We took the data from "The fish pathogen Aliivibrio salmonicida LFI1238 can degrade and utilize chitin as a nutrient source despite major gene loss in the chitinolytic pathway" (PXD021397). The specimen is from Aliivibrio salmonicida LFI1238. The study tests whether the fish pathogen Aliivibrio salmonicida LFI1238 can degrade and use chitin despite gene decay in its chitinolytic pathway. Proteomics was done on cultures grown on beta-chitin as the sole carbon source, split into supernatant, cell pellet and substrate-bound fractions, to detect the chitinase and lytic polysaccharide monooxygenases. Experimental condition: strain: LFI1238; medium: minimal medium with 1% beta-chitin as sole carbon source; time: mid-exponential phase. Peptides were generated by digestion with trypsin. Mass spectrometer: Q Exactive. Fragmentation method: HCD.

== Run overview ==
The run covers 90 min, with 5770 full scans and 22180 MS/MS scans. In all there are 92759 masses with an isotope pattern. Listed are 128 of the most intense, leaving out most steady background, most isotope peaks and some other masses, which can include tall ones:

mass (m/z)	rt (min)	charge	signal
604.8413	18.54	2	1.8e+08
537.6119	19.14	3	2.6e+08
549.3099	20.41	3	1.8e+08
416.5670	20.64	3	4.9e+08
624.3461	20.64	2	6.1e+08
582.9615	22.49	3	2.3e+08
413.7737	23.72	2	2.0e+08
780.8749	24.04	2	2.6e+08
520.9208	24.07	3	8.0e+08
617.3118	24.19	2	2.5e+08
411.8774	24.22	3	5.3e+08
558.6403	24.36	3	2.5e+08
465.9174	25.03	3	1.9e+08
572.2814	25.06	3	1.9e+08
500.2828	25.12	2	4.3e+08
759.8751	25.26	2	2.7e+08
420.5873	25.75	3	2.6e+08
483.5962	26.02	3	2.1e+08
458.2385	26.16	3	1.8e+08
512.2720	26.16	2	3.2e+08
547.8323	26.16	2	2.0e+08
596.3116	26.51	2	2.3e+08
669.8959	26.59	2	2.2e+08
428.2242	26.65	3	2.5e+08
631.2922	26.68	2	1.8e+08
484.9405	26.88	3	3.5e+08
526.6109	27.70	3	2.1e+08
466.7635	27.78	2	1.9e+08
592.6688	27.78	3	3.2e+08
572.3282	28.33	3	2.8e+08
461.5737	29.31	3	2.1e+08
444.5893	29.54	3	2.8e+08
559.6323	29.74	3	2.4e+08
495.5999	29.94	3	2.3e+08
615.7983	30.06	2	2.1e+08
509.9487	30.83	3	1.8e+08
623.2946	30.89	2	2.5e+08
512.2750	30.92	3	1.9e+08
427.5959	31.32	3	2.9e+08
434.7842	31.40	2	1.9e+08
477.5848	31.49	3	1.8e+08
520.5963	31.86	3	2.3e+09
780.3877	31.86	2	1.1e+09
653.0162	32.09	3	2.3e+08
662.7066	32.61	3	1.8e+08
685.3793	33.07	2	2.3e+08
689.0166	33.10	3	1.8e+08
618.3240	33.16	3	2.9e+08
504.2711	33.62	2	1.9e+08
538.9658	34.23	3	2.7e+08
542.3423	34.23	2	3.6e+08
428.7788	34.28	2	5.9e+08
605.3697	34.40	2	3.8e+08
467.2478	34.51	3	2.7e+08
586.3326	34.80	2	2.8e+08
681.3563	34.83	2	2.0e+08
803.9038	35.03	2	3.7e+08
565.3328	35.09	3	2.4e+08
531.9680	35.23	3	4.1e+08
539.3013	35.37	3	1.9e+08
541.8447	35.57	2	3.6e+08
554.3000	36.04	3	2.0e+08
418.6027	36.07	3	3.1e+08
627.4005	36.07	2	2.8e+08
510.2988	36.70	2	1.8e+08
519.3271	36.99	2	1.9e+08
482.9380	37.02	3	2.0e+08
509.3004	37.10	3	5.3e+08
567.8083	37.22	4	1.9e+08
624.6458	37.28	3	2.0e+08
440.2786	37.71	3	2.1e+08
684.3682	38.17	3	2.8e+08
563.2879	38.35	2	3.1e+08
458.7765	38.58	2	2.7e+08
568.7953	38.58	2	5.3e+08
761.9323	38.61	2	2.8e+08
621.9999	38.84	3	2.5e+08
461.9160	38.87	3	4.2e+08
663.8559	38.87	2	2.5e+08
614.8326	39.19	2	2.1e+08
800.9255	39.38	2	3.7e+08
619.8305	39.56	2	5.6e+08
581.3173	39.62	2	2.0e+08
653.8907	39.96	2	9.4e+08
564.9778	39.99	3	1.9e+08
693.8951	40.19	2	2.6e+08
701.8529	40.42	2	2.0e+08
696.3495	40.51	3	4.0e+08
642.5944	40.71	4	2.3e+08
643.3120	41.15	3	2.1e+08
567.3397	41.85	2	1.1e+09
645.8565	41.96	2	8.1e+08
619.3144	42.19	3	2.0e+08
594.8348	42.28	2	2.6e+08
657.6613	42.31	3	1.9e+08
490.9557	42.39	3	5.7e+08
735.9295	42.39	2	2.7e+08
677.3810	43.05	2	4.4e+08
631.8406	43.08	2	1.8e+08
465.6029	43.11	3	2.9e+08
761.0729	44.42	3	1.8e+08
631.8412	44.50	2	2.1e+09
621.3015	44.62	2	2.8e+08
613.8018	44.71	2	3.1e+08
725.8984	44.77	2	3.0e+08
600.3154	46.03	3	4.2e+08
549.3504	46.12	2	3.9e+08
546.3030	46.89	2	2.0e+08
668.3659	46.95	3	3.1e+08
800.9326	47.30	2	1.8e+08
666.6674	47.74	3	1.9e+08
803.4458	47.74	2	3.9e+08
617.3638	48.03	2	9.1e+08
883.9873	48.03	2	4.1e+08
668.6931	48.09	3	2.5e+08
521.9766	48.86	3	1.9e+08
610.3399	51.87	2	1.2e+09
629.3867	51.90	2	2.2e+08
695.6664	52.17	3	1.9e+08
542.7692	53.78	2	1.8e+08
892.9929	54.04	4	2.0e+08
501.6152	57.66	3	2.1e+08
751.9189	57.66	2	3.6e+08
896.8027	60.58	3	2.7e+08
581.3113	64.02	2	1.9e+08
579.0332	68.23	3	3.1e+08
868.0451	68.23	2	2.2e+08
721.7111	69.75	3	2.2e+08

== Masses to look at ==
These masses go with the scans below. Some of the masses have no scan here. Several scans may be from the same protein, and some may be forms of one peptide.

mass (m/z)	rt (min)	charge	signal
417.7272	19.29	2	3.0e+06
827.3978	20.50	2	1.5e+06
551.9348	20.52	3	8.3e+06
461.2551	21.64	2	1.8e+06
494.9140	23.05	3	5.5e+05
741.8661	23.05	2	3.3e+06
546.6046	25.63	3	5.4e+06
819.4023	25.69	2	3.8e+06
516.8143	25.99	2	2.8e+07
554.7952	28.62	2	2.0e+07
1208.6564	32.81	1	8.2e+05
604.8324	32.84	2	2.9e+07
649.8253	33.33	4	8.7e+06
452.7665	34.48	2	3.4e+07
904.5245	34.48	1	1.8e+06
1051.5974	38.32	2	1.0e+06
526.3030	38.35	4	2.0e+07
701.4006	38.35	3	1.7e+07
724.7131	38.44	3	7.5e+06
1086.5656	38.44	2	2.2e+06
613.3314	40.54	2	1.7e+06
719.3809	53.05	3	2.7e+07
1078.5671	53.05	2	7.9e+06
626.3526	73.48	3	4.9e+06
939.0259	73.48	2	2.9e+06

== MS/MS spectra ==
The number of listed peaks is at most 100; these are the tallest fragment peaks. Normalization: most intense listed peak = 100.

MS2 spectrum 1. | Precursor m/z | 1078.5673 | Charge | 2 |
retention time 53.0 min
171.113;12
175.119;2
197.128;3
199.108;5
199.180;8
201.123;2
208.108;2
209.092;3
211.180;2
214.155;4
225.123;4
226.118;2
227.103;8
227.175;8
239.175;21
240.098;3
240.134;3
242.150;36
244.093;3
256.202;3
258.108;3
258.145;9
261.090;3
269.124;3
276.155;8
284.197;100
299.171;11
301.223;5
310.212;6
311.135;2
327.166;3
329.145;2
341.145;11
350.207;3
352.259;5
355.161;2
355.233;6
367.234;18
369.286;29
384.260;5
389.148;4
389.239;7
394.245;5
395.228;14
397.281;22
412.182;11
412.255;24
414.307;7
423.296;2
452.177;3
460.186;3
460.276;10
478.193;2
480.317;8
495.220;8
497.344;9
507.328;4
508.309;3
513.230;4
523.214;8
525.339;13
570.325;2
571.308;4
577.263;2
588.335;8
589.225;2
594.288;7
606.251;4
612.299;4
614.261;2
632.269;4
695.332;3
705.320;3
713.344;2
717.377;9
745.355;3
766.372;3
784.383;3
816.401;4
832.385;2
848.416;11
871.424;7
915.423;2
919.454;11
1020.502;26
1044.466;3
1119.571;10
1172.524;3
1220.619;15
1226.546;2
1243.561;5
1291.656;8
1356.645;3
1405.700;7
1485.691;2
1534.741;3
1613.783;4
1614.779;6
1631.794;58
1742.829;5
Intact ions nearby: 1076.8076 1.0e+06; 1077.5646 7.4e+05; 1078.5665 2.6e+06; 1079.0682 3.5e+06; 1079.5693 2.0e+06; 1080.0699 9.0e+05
Fragment matches:
y2 +EK: 276.155
y3 +I: 389.239
y4 +A: 460.276
y5 +Q: 588.335
y6 +E: 717.377
y7 +M: 848.416
y8 +A: 919.454
y9 +T: 1020.502
y10 +V: 1119.571
y11 +T: 1220.619
y12 +A: 1291.656
y13 +N: 1405.700
y14 +E: 1534.741
y15 +P: 1631.794
y15(2+): 816.401
b2 +LG: 171.113
b3 +L: 284.197
b4 +L: 397.281
b5 +Q: 525.339
y2-H2O: 258.145
y5-H2O: 570.325
y5-NH3: 571.308
y15-H2O: 1613.783
y15-NH3: 1614.779
y16-NH3: 1742.829
y16-H2O(2+): 871.424
b5-H2O: 507.328
b5-NH3: 508.309
a3: 256.202
a4: 369.286
a5: 497.344
internal PE-CO: 199.108
internal LL-CO: 199.180
internal TV: 201.123
internal PE-H2O: 209.092
internal LQ-CO: 214.155
internal QP: 226.118
internal PE: 227.103
internal LL: 227.175
internal EQ-H2O: 240.098
internal LQ: 242.150
internal EN: 244.093
internal EQ: 258.108
internal ME: 261.090
internal EQA-H2O: 311.135
internal EQA: 329.145
internal PEN: 341.145
internal QPE: 355.161
internal LLQ: 355.233
internal MEQ: 389.148
internal PENA: 412.182
internal GLLQ: 412.255
internal AMEQ: 460.186
internal PENAT: 513.230
internal PENATV: 612.299
Candidates:
  LGLLQPENATVTAMEQAIEK (confidence 99%)
From: Carbamoyl phosphate synthase large chain (carB, B6END0)

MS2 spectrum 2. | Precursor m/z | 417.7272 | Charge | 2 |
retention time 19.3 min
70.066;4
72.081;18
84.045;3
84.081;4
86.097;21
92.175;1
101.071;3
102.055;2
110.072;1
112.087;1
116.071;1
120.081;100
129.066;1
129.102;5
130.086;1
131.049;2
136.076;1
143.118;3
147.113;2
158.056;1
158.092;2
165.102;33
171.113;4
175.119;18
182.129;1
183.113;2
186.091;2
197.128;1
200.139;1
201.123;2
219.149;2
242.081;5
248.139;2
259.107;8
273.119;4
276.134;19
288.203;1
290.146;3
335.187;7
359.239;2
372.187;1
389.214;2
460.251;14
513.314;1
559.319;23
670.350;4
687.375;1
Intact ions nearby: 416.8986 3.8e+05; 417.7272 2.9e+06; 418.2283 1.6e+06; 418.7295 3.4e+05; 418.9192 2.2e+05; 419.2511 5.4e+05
Fragment matches:
y1 +R: 175.119
y2 +D: 290.146
y3 +V: 389.214
y4 +A: 460.251
y5 +V: 559.319
y6 +Q: 687.375
b2 +FQ: 276.134
y1-NH3: 158.092
y2-NH3: 273.119
y3-NH3: 372.187
y6-NH3: 670.350
y6-H2O(2+): 335.187
b2-NH3: 259.107
a2: 248.139
internal VA-CO: 143.118
internal VA: 171.113
immonium V: 72.081
immonium Q-NH3: 84.045
immonium Q: 101.071
immonium R-NH3: 112.087
immonium F: 120.081
Candidates:
  FQVAVDR (confidence 99%)
From: Carbamoyl phosphate synthase large chain (carB, B6END0)

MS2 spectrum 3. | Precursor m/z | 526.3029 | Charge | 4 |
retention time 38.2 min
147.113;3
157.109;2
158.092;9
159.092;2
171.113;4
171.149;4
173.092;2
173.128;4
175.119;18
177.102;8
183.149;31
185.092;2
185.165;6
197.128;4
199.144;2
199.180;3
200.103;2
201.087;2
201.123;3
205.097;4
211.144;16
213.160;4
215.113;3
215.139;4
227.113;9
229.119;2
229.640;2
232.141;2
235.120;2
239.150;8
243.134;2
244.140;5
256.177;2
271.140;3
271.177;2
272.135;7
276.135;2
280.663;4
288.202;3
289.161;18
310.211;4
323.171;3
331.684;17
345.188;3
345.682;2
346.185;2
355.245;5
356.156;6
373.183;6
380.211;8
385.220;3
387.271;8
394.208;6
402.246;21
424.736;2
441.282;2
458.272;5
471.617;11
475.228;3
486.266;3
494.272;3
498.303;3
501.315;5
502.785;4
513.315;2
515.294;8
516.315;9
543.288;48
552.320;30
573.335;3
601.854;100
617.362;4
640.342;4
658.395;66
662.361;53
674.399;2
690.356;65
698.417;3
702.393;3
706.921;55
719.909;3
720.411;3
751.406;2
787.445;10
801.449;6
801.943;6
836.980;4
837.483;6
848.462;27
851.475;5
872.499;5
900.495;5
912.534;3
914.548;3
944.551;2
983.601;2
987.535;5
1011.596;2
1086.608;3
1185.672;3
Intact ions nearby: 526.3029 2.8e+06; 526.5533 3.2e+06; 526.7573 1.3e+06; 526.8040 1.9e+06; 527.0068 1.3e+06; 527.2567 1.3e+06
Fragment matches:
y1 +R: 175.119
y2 +G: 232.141
y3 +G: 289.161
y4 +L: 402.246
y5 +V: 501.315
y7 +SY: 751.406
y8 +P: 848.462
y8(2+): 424.736
y9(2+) +R: 502.785
y10(2+) +V: 552.320
y11(2+) +V: 601.854
y12(2+) +L: 658.395
y13(2+) +P: 706.921
y13(3+): 471.617
b2 +SR: 244.140
b3 +E: 373.183
b4 +I: 486.266
b5 +G: 543.288
b6 +F: 690.356
b6(2+): 345.682
b7(2+) +P: 394.208
b8 +L: 900.495
b13(2+): 719.909
b14(2+) +Y: 801.449
y1-H2O: 157.109
y1-NH3: 158.092
y2-NH3: 215.113
y3-NH3: 272.135
y4-NH3: 385.220
y9-NH3: 987.535
y9-NH3(2+): 494.272
y10-NH3: 1086.608
y11-NH3: 1185.672
b2-NH3: 227.113
b3-NH3: 356.156
a3: 345.188
a4: 458.272
a5: 515.294
a6: 662.361
a8: 872.499
internal IG: 171.113
internal VV-CO: 171.149
internal GF-CO: 177.102
internal PL-CO: 183.149
internal PS: 185.092
internal LV-CO: 185.165
internal VV: 199.144
internal GF: 205.097
internal PL: 211.144
internal LV: 213.160
internal EI-CO: 215.139
internal EI: 243.134
internal VR: 256.177
internal PLV: 310.211
internal VVR: 355.245
b13(2+) 13C: 720.411
Candidates:
  SREIGFPLVVRPSYVLGGR (confidence 99%)
From: Carbamoyl phosphate synthase large chain (carB, B6END0)

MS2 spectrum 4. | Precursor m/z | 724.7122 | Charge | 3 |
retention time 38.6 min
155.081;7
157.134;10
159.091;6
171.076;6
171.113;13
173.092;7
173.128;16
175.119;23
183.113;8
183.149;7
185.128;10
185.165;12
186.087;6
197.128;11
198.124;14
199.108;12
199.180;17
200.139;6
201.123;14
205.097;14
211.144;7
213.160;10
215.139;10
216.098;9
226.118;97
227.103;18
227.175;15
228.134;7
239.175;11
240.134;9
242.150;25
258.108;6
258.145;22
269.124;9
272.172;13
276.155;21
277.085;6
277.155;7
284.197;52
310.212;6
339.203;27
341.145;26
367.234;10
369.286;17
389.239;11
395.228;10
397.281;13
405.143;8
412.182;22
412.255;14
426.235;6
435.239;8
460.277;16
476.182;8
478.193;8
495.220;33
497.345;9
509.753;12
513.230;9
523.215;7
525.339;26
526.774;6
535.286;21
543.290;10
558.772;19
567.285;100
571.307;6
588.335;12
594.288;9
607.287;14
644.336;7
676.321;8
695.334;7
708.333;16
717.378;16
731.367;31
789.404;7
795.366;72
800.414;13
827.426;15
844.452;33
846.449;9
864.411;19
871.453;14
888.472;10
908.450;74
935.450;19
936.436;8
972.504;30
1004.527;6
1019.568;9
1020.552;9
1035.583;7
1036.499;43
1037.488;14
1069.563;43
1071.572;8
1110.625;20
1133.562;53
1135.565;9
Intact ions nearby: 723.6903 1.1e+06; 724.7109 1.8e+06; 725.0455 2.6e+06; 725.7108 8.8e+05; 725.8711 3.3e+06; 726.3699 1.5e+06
Relative to scan 1, the neutral mass is about 15.99 Da heavier. Recurring here: scan 1's b3, b4, b5, y2, y3, y4, y5 and y6. Moved by the same mass: scan 1's y7 to 864.411, y8 to 935.450, y9 to 1036.499, y10 to 1135.565.
Fragment matches:
y2 +EK: 276.155
y3 +I: 389.239
y4 +A: 460.277
y5 +Q: 588.335
y6 +E: 717.378
y7 +M(ox): 864.411
y8 +A: 935.450
y9 +T: 1036.499
y10 +V: 1135.565
b2 +LG: 171.113
b3 +L: 284.197
b4 +L: 397.281
b5 +Q: 525.339
y2-H2O: 258.145
y5-NH3: 571.307
y7-CH4SO: 800.414
y8-CH4SO: 871.453
y9-CH4SO: 972.504
y10-CH4SO: 1071.572
a4: 369.286
a5: 497.345
Candidates:
  LGLLQPENATVTAM(ox)EQAIEK (confidence 99%)
From: Carbamoyl phosphate synthase large chain (carB, B6END0)

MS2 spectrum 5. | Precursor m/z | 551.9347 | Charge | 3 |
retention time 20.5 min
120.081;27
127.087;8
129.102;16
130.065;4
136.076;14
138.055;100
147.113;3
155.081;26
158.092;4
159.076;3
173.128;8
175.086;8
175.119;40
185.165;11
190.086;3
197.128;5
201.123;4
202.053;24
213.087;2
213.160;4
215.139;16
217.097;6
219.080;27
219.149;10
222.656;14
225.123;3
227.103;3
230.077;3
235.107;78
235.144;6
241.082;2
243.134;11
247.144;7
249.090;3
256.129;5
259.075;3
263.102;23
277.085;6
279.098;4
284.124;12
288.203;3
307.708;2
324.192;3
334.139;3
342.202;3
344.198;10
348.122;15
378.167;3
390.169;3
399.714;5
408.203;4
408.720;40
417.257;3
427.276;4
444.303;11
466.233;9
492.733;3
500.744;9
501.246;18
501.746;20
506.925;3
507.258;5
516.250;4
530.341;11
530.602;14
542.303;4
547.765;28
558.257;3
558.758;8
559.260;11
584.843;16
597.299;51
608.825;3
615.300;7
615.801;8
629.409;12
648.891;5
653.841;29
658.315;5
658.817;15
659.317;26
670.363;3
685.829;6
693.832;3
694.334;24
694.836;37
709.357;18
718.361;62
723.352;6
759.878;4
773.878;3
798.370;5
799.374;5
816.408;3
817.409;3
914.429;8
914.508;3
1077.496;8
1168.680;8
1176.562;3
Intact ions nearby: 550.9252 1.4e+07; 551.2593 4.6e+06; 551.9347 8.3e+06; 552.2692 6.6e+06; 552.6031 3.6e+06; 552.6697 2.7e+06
Fragment matches:
y1 +R: 175.119
y3 +LR: 444.303
y3(2+): 222.656
y5(2+) +QD: 344.198
y6(2+) +E: 408.720
y7(2+) +D: 466.233
y8(2+) +Y: 547.765
y9(2+) +V: 597.299
y10(2+) +I: 653.841
y11(2+) +E: 718.361
b2 +AM(ox): 219.080
b3 +E: 348.122
y1-NH3: 158.092
y3-NH3: 427.276
y4-NH3: 542.303
y5-NH3: 670.363
y6-H2O(2+): 399.714
y7-NH3: 914.429
y8-NH3: 1077.496
y9-NH3: 1176.562
y11-H2O(2+): 709.357
b2-CH4SO: 155.081
b3-CH4SO: 284.124
parent-CH4SO(3+): 530.602
internal EIV-H2O: 324.192
internal EIV: 342.202
internal VYD: 378.167
internal M(ox)EI: 390.169
immonium Y: 136.076
Candidates:
  AM(ox)EIVYDEQDLRR (confidence 99%)
From: Carbamoyl phosphate synthase large chain (carB, B6END0)
Another precursor seems to contribute: VFIKPGTGNIVINKR (3+), giving b2 247.144, y3 417.257, y4 530.341, y5 629.409, b9 914.508, y11 1168.680

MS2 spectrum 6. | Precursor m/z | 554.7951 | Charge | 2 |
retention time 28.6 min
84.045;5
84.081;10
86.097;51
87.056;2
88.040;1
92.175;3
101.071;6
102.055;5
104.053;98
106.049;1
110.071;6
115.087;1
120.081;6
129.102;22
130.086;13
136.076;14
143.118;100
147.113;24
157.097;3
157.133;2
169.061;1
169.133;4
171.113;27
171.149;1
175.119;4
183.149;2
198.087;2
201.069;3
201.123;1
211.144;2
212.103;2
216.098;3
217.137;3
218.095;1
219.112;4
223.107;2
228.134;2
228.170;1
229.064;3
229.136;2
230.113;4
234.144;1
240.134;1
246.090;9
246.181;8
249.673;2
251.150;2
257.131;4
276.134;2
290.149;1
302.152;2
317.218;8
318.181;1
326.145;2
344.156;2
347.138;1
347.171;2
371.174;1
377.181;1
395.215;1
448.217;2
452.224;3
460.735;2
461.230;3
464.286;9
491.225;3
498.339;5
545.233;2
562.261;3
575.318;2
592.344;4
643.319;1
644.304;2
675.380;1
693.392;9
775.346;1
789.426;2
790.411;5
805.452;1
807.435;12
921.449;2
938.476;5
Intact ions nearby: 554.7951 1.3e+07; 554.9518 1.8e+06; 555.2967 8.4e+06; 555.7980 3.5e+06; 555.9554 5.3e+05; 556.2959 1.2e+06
Fragment matches:
y1 +K: 147.113
y2 +V: 246.181
y3 +A: 317.218
y4 +F: 464.286
y5 +Q: 592.344
y6 +T: 693.392
y7 +N: 807.435
y8 +M: 938.476
b2 +GL: 171.113
b3 +M: 302.152
y1-H2O: 129.102
y1-NH3: 130.086
y2-H2O: 228.170
y5-NH3: 575.318
y6-H2O: 675.380
y7-H2O: 789.426
y7-NH3: 790.411
y7-H2O(2+): 395.215
y8-NH3: 921.449
y8-H2O(2+): 460.735
y8-NH3(2+): 461.230
b7-NH3: 775.346
a2: 143.118
internal NT-H2O: 198.087
internal TQ-H2O: 212.103
internal NT: 216.098
internal MN-CO: 218.095
internal FA: 219.112
internal TQ: 230.113
internal MN: 246.090
internal QF: 276.134
internal FAV: 318.181
internal NTQ-H2O: 326.145
internal NTQ: 344.156
internal MNT: 347.138
internal QFA: 347.171
internal TQF: 377.181
internal TQFA: 448.217
internal NTQF: 491.225
immonium Q-NH3: 84.045
immonium K-NH3: 84.081
immonium L/I: 86.097
immonium N: 87.056
immonium Q: 101.071
immonium M: 104.053
immonium F: 120.081
Candidates:
  GLMNTQFAVK (confidence 99%)
From: Carbamoyl phosphate synthase large chain (carB, B6END0)

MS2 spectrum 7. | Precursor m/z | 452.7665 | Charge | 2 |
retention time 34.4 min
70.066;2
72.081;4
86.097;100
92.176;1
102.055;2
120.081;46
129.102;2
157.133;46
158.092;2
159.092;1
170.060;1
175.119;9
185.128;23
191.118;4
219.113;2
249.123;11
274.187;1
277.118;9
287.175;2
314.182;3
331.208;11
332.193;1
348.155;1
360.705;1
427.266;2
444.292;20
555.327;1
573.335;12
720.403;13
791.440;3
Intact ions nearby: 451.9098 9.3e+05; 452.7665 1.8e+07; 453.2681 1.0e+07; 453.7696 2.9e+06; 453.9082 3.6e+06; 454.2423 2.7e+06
Fragment matches:
y1 +R: 175.119
y2 +V: 274.187
y3 +G: 331.208
y4 +L: 444.292
y5 +E: 573.335
y6 +F: 720.403
y6(2+): 360.705
y7 +A: 791.440
b2 +LA: 185.128
b3 +F: 332.193
y1-NH3: 158.092
y4-NH3: 427.266
y5-H2O: 555.327
b3-H2O: 314.182
a2: 157.133
internal AF-CO: 191.118
internal AF: 219.113
internal FE-CO: 249.123
internal FE: 277.118
internal AFE: 348.155
immonium V: 72.081
immonium L/I: 86.097
immonium E: 102.055
immonium F: 120.081
Candidates:
  LAFELGVR (confidence 99%)
From: Carbamoyl phosphate synthase large chain (carB, B6END0)

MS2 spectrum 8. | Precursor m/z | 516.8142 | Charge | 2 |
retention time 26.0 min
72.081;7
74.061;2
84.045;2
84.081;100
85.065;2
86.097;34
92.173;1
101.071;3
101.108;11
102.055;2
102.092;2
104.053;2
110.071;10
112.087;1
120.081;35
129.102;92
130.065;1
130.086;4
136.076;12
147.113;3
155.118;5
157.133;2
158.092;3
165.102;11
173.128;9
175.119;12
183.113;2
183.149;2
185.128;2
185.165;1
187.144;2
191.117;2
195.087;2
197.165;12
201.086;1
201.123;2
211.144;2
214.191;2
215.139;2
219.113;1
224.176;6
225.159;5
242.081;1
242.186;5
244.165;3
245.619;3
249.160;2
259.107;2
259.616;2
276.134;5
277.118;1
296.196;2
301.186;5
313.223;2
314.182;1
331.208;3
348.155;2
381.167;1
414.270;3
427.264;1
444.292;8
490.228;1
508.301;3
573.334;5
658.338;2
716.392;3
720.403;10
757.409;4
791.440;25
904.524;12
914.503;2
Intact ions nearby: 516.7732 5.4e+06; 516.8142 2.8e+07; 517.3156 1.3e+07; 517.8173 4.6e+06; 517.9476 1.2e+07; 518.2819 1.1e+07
Compared with scan 7, the neutral mass is about 128.10 Da heavier. The peaks in common include scan 7's y1, y3, y4, y5, y6 and y7. Moved by the same mass: that scan's b2 to 313.223 (b3 here).
Fragment matches:
y1 +R: 175.119
y3 +GV: 331.208
y4 +L: 444.292
y5 +E: 573.334
y6 +F: 720.403
y7 +A: 791.440
y8 +L: 904.524
b2 +KL: 242.186
b3 +A: 313.223
y1-NH3: 158.092
y3-NH3: 314.182
y4-NH3: 427.264
b2-H2O: 224.176
b2-NH3: 225.159
b3-NH3: 296.196
a1: 101.108
a2: 214.191
parent-NH3(2+): 508.301
internal AFE: 348.155
immonium V: 72.081
immonium E-H2O: 84.045
immonium K-NH3: 84.081
immonium L/I: 86.097
immonium E: 102.055
immonium R-NH3: 112.087
immonium F: 120.081
Candidates:
  KLAFELGVR (confidence 99%)
From: Carbamoyl phosphate synthase large chain (carB, B6END0)

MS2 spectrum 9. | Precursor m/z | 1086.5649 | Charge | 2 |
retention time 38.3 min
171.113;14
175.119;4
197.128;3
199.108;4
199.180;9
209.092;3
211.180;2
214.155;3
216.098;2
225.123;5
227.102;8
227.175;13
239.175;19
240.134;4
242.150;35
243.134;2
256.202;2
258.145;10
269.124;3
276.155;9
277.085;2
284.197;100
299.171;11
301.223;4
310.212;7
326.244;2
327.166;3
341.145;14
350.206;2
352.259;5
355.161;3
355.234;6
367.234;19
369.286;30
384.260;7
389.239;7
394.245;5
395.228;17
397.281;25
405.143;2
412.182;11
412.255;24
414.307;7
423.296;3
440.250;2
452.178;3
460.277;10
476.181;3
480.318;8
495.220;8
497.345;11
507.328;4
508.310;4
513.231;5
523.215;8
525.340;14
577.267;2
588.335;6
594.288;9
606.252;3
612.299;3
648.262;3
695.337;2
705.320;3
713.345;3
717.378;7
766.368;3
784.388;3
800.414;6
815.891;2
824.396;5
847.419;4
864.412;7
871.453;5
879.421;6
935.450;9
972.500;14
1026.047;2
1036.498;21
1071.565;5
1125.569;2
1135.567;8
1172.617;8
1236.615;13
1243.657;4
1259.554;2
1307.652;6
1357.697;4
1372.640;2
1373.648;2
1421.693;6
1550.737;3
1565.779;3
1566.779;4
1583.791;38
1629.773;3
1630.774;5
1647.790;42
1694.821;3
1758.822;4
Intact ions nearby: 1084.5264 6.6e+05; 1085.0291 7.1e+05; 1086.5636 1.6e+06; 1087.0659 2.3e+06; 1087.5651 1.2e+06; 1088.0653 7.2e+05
Same neutral mass as scan 4, in a different charge state and at about the same time. The peaks in common include that scan's y3, y4, y5, y6, y7, y8, y9 and y10.
Fragment matches:
y2 +EK: 276.155
y3 +I: 389.239
y4 +A: 460.277
y5 +Q: 588.335
y6 +E: 717.378
y7 +M(ox): 864.412
y8 +A: 935.450
y9 +T: 1036.498
y10 +V: 1135.567
y11 +T: 1236.615
y12 +A: 1307.652
y13 +N: 1421.693
y14 +E: 1550.737
y15 +P: 1647.790
y15(2+): 824.396
b2 +LG: 171.113
b3 +L: 284.197
b4 +L: 397.281
b5 +Q: 525.340
y2-H2O: 258.145
y7-CH4SO: 800.414
y8-CH4SO: 871.453
y9-CH4SO: 972.500
y10-CH4SO: 1071.565
y11-CH4SO: 1172.617
y12-CH4SO: 1243.657
y13-CH4SO: 1357.697
y15-CH4SO: 1583.791
y15-H2O: 1629.773
y15-NH3: 1630.774
y15-NH3(2+): 815.891
y16-NH3: 1758.822
y16-H2O(2+): 879.421
b5-H2O: 507.328
b5-NH3: 508.310
b15-H2O: 1566.779
a3: 256.202
a4: 369.286
a5: 497.345
internal PE-CO: 199.108
internal LL-CO: 199.180
internal PE-H2O: 209.092
internal LQ-CO: 214.155
internal IE-H2O: 225.123
internal PE: 227.102
internal LL: 227.175
internal LQ: 242.150
internal IE: 243.134
internal M(ox)E: 277.085
internal PEN: 341.145
internal QPE: 355.161
internal LLQ: 355.234
internal M(ox)EQ: 405.143
internal PENA: 412.182
internal GLLQ: 412.255
internal AM(ox)EQ: 476.181
internal PENAT: 513.231
internal PENATV: 612.299
Candidates:
  LGLLQPENATVTAM(ox)EQAIEK (confidence 99%)
From: Carbamoyl phosphate synthase large chain (carB, B6END0)

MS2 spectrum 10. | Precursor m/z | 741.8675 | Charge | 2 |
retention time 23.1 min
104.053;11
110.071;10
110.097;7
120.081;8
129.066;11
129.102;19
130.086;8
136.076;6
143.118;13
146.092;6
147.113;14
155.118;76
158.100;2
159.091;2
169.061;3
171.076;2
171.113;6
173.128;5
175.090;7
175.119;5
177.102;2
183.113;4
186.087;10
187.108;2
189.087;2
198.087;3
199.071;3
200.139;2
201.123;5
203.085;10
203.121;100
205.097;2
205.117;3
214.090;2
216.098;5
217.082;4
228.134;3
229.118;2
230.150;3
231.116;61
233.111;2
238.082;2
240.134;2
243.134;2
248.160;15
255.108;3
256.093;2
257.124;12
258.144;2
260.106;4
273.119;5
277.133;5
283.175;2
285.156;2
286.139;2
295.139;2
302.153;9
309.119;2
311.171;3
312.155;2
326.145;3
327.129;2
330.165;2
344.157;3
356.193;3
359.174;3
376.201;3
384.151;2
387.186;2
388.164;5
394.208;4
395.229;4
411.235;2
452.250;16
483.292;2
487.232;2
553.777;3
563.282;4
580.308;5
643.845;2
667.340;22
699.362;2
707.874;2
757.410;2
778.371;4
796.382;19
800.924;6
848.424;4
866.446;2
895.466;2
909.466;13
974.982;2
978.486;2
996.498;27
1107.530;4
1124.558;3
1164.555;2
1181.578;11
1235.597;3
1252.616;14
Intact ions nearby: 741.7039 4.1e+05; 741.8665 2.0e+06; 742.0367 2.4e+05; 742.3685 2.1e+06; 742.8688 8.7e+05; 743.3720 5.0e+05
Fragment matches:
y1 +K: 147.113
y2 +T: 248.160
y3 +F: 395.229
y4 +G: 452.250
y5 +Q: 580.308
y6 +S: 667.340
y7 +E: 796.382
y8 +L: 909.466
y9 +S: 996.498
y10 +Q: 1124.558
y11 +G: 1181.578
y12 +A: 1252.616
b2 +VM: 231.116
b3 +A: 302.153
b4 +G: 359.174
b5 +Q: 487.232
y1-H2O: 129.102
y1-NH3: 130.086
y2-H2O: 230.150
y5-NH3: 563.282
y7-H2O: 778.371
y9-H2O: 978.486
y10-NH3: 1107.530
y10-H2O(2+): 553.777
y11-NH3: 1164.555
a2: 203.121
internal AG: 129.066
internal SL-CO: 173.128
internal MA-CO: 175.090
internal GF-CO: 177.102
internal SL-H2O: 183.113
internal GQ: 186.087
internal ES-CO: 189.087
internal QS-H2O: 198.087
internal ES-H2O: 199.071
internal SL: 201.123
internal MA: 203.085
internal GF: 205.097
internal QS: 216.098
internal ES: 217.082
internal LE: 243.134
internal GQS-H2O: 255.108
internal AGQ: 257.124
internal MAG: 260.106
internal GQS: 273.119
internal SLE-H2O: 312.155
internal SLE: 330.165
internal AGQS: 344.157
internal MAGQ: 388.164
immonium M: 104.053
immonium F: 120.081
Candidates:
  VMAGQSLESQGFTK (confidence 99%)
From: Carbamoyl phosphate synthase large chain (carB, B6END0)

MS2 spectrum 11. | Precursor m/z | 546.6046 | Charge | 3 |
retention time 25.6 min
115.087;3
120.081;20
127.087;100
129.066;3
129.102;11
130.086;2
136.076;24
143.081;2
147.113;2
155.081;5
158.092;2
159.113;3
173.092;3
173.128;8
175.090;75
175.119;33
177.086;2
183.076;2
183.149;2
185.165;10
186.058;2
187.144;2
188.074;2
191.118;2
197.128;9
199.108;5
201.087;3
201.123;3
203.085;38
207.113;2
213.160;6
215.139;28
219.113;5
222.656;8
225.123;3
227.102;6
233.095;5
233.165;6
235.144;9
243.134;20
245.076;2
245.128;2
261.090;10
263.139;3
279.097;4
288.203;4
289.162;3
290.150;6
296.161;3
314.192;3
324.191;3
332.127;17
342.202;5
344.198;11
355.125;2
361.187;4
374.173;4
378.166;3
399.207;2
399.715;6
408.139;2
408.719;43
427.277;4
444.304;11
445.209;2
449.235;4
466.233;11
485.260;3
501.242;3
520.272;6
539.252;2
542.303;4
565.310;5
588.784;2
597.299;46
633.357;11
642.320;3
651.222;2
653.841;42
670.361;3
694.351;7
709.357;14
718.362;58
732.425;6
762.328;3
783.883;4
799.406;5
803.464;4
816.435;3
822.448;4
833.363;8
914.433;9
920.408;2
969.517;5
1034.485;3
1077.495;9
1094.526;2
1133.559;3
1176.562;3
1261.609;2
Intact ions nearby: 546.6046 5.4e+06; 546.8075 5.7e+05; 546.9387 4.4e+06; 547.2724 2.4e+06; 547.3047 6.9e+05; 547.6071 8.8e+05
Compared with scan 5, this peptide measures about 15.99 Da lighter. Shared peaks include scan 5's y3, y3(2+), y5(2+), y6(2+), y7(2+), y9(2+), y10(2+) and y11(2+). Moved by the same mass: scan 5's b2 to 203.085, b3 to 332.127.
Fragment matches:
y1 +R: 175.119
y3 +LR: 444.304
y3(2+): 222.656
y5(2+) +QD: 344.198
y6 +E: 816.435
y6(2+): 408.719
y7(2+) +D: 466.233
y8 +Y: 1094.526
y9(2+) +V: 597.299
y10(2+) +I: 653.841
y11(2+) +E: 718.362
y12(2+) +M: 783.883
b2 +AM: 203.085
b3 +E: 332.127
b4 +I: 445.209
y1-NH3: 158.092
y2-NH3: 314.192
y3-NH3: 427.277
y4-NH3: 542.303
y5-NH3: 670.361
y6-NH3: 799.406
y6-H2O(2+): 399.715
y7-NH3: 914.433
y8-NH3: 1077.495
y8-NH3(2+): 539.252
y9-NH3: 1176.562
y9-NH3(2+): 588.784
y11-H2O(2+): 709.357
a2: 175.090
internal IV-CO: 185.165
internal IV: 213.160
internal EI-CO: 215.139
internal EI-H2O: 225.123
internal ME-CO: 233.095
internal VY-CO: 235.144
internal EI: 243.134
internal DE: 245.076
internal ME: 261.090
internal VY: 263.139
internal YD: 279.097
internal EIV-H2O: 324.191
internal EIV: 342.202
internal MEI: 374.173
internal VYD: 378.166
internal YDE: 408.139
immonium Y: 136.076
Candidates:
  AMEIVYDEQDLRR (confidence 99%)
From: Carbamoyl phosphate synthase large chain (carB, B6END0)
Another precursor seems to contribute: EALEPEFKEYQVR (3+), giving b2 201.087, y4 565.310, y5 694.351, y6 822.448, y7 969.517

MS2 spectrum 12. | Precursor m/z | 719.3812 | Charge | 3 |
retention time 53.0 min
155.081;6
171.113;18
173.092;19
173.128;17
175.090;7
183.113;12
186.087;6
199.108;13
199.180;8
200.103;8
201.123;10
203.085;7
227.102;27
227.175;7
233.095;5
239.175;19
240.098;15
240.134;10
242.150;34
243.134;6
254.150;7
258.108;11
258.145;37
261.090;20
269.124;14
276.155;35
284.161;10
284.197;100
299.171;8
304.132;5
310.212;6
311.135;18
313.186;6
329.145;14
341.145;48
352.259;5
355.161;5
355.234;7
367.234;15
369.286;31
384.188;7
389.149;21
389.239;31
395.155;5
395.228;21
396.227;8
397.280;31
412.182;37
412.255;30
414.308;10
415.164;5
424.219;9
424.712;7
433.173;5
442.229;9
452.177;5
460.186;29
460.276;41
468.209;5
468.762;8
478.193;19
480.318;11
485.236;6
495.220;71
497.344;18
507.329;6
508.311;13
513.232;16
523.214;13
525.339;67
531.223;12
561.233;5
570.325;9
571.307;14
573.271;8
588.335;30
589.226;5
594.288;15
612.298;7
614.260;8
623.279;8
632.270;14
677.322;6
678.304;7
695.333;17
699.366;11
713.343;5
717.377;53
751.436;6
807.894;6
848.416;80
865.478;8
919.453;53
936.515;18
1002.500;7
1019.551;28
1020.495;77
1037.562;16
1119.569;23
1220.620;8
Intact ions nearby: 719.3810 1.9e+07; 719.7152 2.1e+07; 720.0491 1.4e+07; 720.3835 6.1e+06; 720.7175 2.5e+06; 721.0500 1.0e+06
The same neutral mass as scan 1, in a different charge state and at about the same time. The peaks in common include that scan's y4, y5, y6, y7, y8, y9, y10 and y11.
Fragment matches:
y2 +EK: 276.155
y3 +I: 389.239
y4 +A: 460.276
y5 +Q: 588.335
y6 +E: 717.377
y7 +M: 848.416
y7(2+): 424.712
y8 +A: 919.453
y9 +T: 1020.495
y10 +V: 1119.569
y11 +T: 1220.620
b2 +LG: 171.113
b3 +L: 284.197
b4 +L: 397.280
b5 +Q: 525.339
b7 +PE: 751.436
b8 +N: 865.478
b9 +A: 936.515
b10 +T: 1037.562
y2-H2O: 258.145
y5-H2O: 570.325
y5-NH3: 571.307
y6-H2O: 699.366
y9-H2O: 1002.500
y15-NH3(2+): 807.894
b5-H2O: 507.329
b5-NH3: 508.311
b10-H2O: 1019.551
a4: 369.286
a5: 497.344
internal AT-H2O: 155.081
internal AT: 173.092
internal TV-CO: 173.128
internal AM-CO: 175.090
internal TV-H2O: 183.113
internal NA: 186.087
internal PE-CO: 199.108
internal LL-CO: 199.180
internal QA: 200.103
internal TV: 201.123
internal AM: 203.085
internal PE: 227.102
internal LL: 227.175
internal ME-CO: 233.095
internal EQ-H2O: 240.098
internal LQ: 242.150
internal IE: 243.134
internal EQ: 258.108
internal ME: 261.090
internal TAM: 304.132
internal EQA-H2O: 311.135
internal QAI: 313.186
internal EQA: 329.145
internal PEN: 341.145
internal QPE: 355.161
internal LLQ: 355.234
internal MEQ: 389.149
internal PENA: 412.182
internal GLLQ: 412.255
internal TAME: 433.173
internal EQAI: 442.229
internal AMEQ: 460.186
internal PENAT: 513.232
internal PENATV: 612.298
Candidates:
  LGLLQPENATVTAMEQAIEK (confidence 99%)
From: Carbamoyl phosphate synthase large chain (carB, B6END0)

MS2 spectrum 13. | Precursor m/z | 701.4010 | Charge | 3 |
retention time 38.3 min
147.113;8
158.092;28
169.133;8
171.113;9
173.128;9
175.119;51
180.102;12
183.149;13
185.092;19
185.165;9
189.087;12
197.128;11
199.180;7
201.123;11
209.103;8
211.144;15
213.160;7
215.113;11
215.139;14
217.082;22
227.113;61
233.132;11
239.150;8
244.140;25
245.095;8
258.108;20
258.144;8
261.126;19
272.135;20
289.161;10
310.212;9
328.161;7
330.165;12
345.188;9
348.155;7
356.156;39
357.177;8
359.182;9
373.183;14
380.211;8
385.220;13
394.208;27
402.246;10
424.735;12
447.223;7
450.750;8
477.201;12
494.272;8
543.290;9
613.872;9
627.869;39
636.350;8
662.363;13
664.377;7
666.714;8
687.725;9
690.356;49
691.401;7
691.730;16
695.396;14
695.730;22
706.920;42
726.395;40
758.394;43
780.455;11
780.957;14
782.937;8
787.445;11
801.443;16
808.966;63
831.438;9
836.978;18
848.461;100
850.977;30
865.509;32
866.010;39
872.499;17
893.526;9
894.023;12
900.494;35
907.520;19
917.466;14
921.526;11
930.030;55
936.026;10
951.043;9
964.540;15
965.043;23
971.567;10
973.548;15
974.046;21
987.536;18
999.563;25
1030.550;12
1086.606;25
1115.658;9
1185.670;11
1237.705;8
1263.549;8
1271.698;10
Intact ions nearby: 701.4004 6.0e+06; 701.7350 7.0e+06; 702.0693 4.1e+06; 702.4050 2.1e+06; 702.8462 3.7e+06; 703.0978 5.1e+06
Same neutral mass as scan 3, in a different charge state and at about the same time. Shared peaks include scan 3's b8, b14(2+), y1, y3, y4, y8, y8(2+) and y13(2+).
Fragment matches:
y1 +R: 175.119
y3 +GG: 289.161
y4 +L: 402.246
y6 +YV: 664.377
y8 +PS: 848.461
y8(2+): 424.735
y13(2+): 706.920
y14(2+) +F: 780.455
y15(2+) +G: 808.966
y16(2+) +I: 865.509
y17(2+) +E: 930.030
b2 +SR: 244.140
b3 +E: 373.183
b5 +IG: 543.290
b6 +F: 690.356
b7(2+) +P: 394.208
b8 +L: 900.494
b8(2+): 450.750
b9 +V: 999.563
b11(2+) +VR: 627.869
b14(2+) +PSY: 801.443
b15(2+) +V: 850.977
b16(2+) +L: 907.520
b17(2+) +G: 936.026
b18(2+) +G: 964.540
y1-NH3: 158.092
y2-NH3: 215.113
y3-NH3: 272.135
y4-NH3: 385.220
y8-NH3: 831.438
y9-NH3: 987.536
y9-NH3(2+): 494.272
y10-NH3: 1086.606
y11-NH3: 1185.670
b2-NH3: 227.113
b3-NH3: 356.156
b11-NH3: 1237.705
a3: 345.188
a6: 662.363
a8: 872.499
a9: 971.567
parent-H2O(3+): 695.396
parent-NH3(3+): 695.730
internal IG: 171.113
internal PL-CO: 183.149
internal PS: 185.092
internal LV-CO: 185.165
internal PL: 211.144
internal LV: 213.160
internal PLV: 310.212
internal PSY: 348.155
internal EIGF: 447.223
y14(2+) 13C: 780.957
y16(2+) 13C: 866.010
b18(2+) 13C: 965.043
Candidates:
  SREIGFPLVVRPSYVLGGR (confidence 99%)
From: Carbamoyl phosphate synthase large chain (carB, B6END0)
Another precursor seems to contribute: SELM(ox)IPM(ox)AGLIDKDAELAR (3+), giving b2 217.082, b3 330.165, b4 477.201, y8 917.466, y9 1030.550, y12 1271.698

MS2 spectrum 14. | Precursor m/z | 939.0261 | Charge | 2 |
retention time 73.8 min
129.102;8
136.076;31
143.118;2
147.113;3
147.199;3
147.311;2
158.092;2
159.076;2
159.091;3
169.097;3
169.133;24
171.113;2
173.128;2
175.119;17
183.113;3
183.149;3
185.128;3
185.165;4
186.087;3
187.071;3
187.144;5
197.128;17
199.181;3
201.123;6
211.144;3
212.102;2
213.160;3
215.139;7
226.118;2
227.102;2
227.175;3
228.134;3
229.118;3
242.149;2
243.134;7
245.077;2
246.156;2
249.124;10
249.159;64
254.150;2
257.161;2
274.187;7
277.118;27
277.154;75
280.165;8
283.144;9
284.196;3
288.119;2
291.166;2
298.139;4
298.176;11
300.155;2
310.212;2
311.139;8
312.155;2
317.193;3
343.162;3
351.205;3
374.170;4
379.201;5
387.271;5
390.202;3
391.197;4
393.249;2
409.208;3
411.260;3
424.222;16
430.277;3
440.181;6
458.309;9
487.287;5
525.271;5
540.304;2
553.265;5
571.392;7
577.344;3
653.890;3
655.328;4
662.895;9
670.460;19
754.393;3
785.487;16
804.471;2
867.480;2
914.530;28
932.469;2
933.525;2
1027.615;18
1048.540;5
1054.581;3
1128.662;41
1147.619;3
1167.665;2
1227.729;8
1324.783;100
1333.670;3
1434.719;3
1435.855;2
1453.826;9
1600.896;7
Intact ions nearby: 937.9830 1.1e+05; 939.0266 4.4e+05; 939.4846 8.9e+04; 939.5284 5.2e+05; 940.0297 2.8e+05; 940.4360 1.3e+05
Fragment matches:
y1 +R: 175.119
y2 +V: 274.187
y3 +I: 387.271
y4 +A: 458.309
y5 +L: 571.392
y6 +V: 670.460
y7 +D: 785.487
y8 +E: 914.530
y9 +L: 1027.615
y10 +T: 1128.662
y11 +V: 1227.729
y12 +P: 1324.783
y12(2+): 662.895
y13 +E: 1453.826
y14 +F: 1600.896
b2 +LY: 277.154
b3 +F: 424.222
b4 +E: 553.265
y1-NH3: 158.092
y2-NH3: 257.161
y12-H2O(2+): 653.890
a2: 249.159
a4: 525.271
internal PV-CO: 169.133
internal VT-CO: 173.128
internal VT-H2O: 183.113
internal LA: 185.128
internal VL-CO: 185.165
internal TL-CO: 187.144
internal PV: 197.128
internal VT: 201.123
internal VL: 213.160
internal TL: 215.139
internal EP: 227.102
internal LE: 243.134
internal ED: 245.077
internal FE-CO: 249.124
internal FE: 277.118
internal PVT-H2O: 280.165
internal YF-CO: 283.144
internal VLA: 284.196
internal PVT: 298.176
internal YF: 311.139
internal FEP: 374.170
internal PVTL: 411.260
internal YFE: 440.181
internal PVTLE: 540.304
internal PVTLED: 655.328
immonium Y: 136.076
Candidates:
  LYFEPVTLEDVLAIVR (confidence 99%)
From: Carbamoyl phosphate synthase large chain (carB, B6END0)

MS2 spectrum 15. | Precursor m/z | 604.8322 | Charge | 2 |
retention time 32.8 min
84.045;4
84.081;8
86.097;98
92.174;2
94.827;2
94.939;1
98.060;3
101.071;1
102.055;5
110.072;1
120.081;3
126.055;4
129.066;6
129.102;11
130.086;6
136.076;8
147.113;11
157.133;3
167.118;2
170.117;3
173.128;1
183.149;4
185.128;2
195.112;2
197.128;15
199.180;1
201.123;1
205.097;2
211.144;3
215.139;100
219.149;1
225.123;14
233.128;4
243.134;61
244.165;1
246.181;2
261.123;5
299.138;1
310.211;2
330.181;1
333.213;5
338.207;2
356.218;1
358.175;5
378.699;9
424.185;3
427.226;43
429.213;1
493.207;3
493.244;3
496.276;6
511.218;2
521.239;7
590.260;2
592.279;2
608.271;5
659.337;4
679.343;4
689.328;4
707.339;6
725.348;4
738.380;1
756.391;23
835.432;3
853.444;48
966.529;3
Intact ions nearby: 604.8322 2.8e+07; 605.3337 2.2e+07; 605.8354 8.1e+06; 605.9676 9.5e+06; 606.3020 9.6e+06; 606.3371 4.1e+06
Fragment matches:
y1 +K: 147.113
y2 +V: 246.181
y3 +S: 333.213
y4 +Y: 496.276
y5 +Y: 659.337
y6 +P: 756.391
y6(2+): 378.699
y7 +P: 853.444
y7(2+): 427.226
y8 +I: 966.529
b2 +EI: 243.134
b3 +I: 356.218
y1-H2O: 129.102
y1-NH3: 130.086
y6-H2O: 738.380
y7-H2O: 835.432
b2-H2O: 225.123
b3-H2O: 338.207
a1: 102.055
a2: 215.139
internal PP-CO: 167.118
internal IP-CO: 183.149
internal PP: 195.112
internal IP: 211.144
internal PY-CO: 233.128
internal PY: 261.123
internal PPY: 358.175
internal PYY: 424.185
internal PYYS: 511.218
internal PPYY: 521.239
internal PPYYS: 608.271
internal PPYYSV: 707.339
immonium E-H2O: 84.045
immonium K-NH3: 84.081
immonium L/I: 86.097
immonium Y: 136.076
Candidates:
  EIIPPYYSVK (confidence 99%)
From: Carbamoyl phosphate synthase large chain (carB, B6END0)

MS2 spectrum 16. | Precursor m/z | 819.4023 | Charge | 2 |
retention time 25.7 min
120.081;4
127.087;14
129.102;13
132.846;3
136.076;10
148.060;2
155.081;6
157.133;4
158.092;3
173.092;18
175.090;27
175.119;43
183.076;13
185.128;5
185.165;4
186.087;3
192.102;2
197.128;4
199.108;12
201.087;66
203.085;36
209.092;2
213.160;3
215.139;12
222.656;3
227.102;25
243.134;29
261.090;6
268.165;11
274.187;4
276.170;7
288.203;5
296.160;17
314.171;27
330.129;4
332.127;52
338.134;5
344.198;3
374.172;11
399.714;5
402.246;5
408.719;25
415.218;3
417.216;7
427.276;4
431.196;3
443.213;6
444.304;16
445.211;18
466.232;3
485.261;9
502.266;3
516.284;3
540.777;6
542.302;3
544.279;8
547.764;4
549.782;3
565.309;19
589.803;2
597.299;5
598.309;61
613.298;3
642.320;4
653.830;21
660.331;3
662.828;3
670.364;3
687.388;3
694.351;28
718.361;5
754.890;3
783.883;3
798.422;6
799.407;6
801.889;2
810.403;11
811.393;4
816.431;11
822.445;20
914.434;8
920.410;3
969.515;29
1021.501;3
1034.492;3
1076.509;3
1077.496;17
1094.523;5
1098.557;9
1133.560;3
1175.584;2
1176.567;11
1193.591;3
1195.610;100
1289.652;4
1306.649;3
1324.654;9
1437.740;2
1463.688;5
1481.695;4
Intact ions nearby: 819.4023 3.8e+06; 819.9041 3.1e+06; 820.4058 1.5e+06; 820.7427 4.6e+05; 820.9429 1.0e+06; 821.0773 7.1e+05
The same neutral mass as scan 11, in a different charge state and at about the same time. Shared peaks include that scan's y3, y6, y6(2+), y7(2+), y8, y9(2+), y11(2+) and y12(2+).
Fragment matches:
y1 +R: 175.119
y3 +LR: 444.304
y5 +QD: 687.388
y6 +E: 816.431
y6(2+): 408.719
y7(2+) +D: 466.232
y8 +Y: 1094.523
y8(2+): 547.764
y9 +V: 1193.591
y9(2+): 597.299
y11(2+) +EI: 718.361
y12(2+) +M: 783.883
b2 +AM: 203.085
b3 +E: 332.127
b4 +I: 445.211
b5 +V: 544.279
b12: 1463.688
y1-NH3: 158.092
y3-NH3: 427.276
y4-NH3: 542.302
y5-NH3: 670.364
y6-H2O: 798.422
y6-NH3: 799.407
y6-H2O(2+): 399.714
y7-NH3: 914.434
y8-H2O: 1076.509
y8-NH3: 1077.496
y9-H2O: 1175.584
y9-NH3: 1176.567
y10-NH3: 1289.652
a2: 175.090
a4: 417.216
a5: 516.284
internal MEI: 374.172
immonium Y: 136.076
Candidates:
  AMEIVYDEQDLRR (confidence 98%)
From: Carbamoyl phosphate synthase large chain (carB, B6END0)

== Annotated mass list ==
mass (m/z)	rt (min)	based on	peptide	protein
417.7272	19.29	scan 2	FQVAVDR	carB
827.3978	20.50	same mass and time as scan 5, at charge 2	AM(ox)EIVYDEQDLRR	carB
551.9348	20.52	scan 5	AM(ox)EIVYDEQDLRR	carB
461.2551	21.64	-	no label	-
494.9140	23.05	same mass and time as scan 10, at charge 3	VMAGQSLESQGFTK	carB
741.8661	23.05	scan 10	VMAGQSLESQGFTK	carB
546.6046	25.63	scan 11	AMEIVYDEQDLRR	carB
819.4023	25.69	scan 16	AMEIVYDEQDLRR	carB
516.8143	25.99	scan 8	KLAFELGVR	carB
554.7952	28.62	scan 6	GLMNTQFAVK	carB
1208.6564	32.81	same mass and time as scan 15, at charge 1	EIIPPYYSVK	carB
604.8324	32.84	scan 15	EIIPPYYSVK	carB
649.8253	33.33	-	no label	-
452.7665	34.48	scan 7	LAFELGVR	carB
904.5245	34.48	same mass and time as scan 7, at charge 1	LAFELGVR	carB
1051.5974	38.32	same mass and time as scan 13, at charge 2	SREIGFPLVVRPSYVLGGR	carB
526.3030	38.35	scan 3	SREIGFPLVVRPSYVLGGR	carB
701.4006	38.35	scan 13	SREIGFPLVVRPSYVLGGR	carB
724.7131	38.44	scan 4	LGLLQPENATVTAM(ox)EQAIEK	carB
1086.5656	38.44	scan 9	LGLLQPENATVTAM(ox)EQAIEK	carB
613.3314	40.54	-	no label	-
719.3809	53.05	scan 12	LGLLQPENATVTAMEQAIEK	carB
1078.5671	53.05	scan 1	LGLLQPENATVTAMEQAIEK	carB
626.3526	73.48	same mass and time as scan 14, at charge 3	LYFEPVTLEDVLAIVR	carB
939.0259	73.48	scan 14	LYFEPVTLEDVLAIVR	carB

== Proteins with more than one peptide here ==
- Scans 1, 2, 3, 4, 5, 6, 7, 8, 9, 10, 11, 12, 13, 14, 15 and 16: 10 peptides of Carbamoyl phosphate synthase large chain (carB, B6END0). These scans cover residues 615-630, 677-735, 814-832 and 867-890 of its 1076 residues.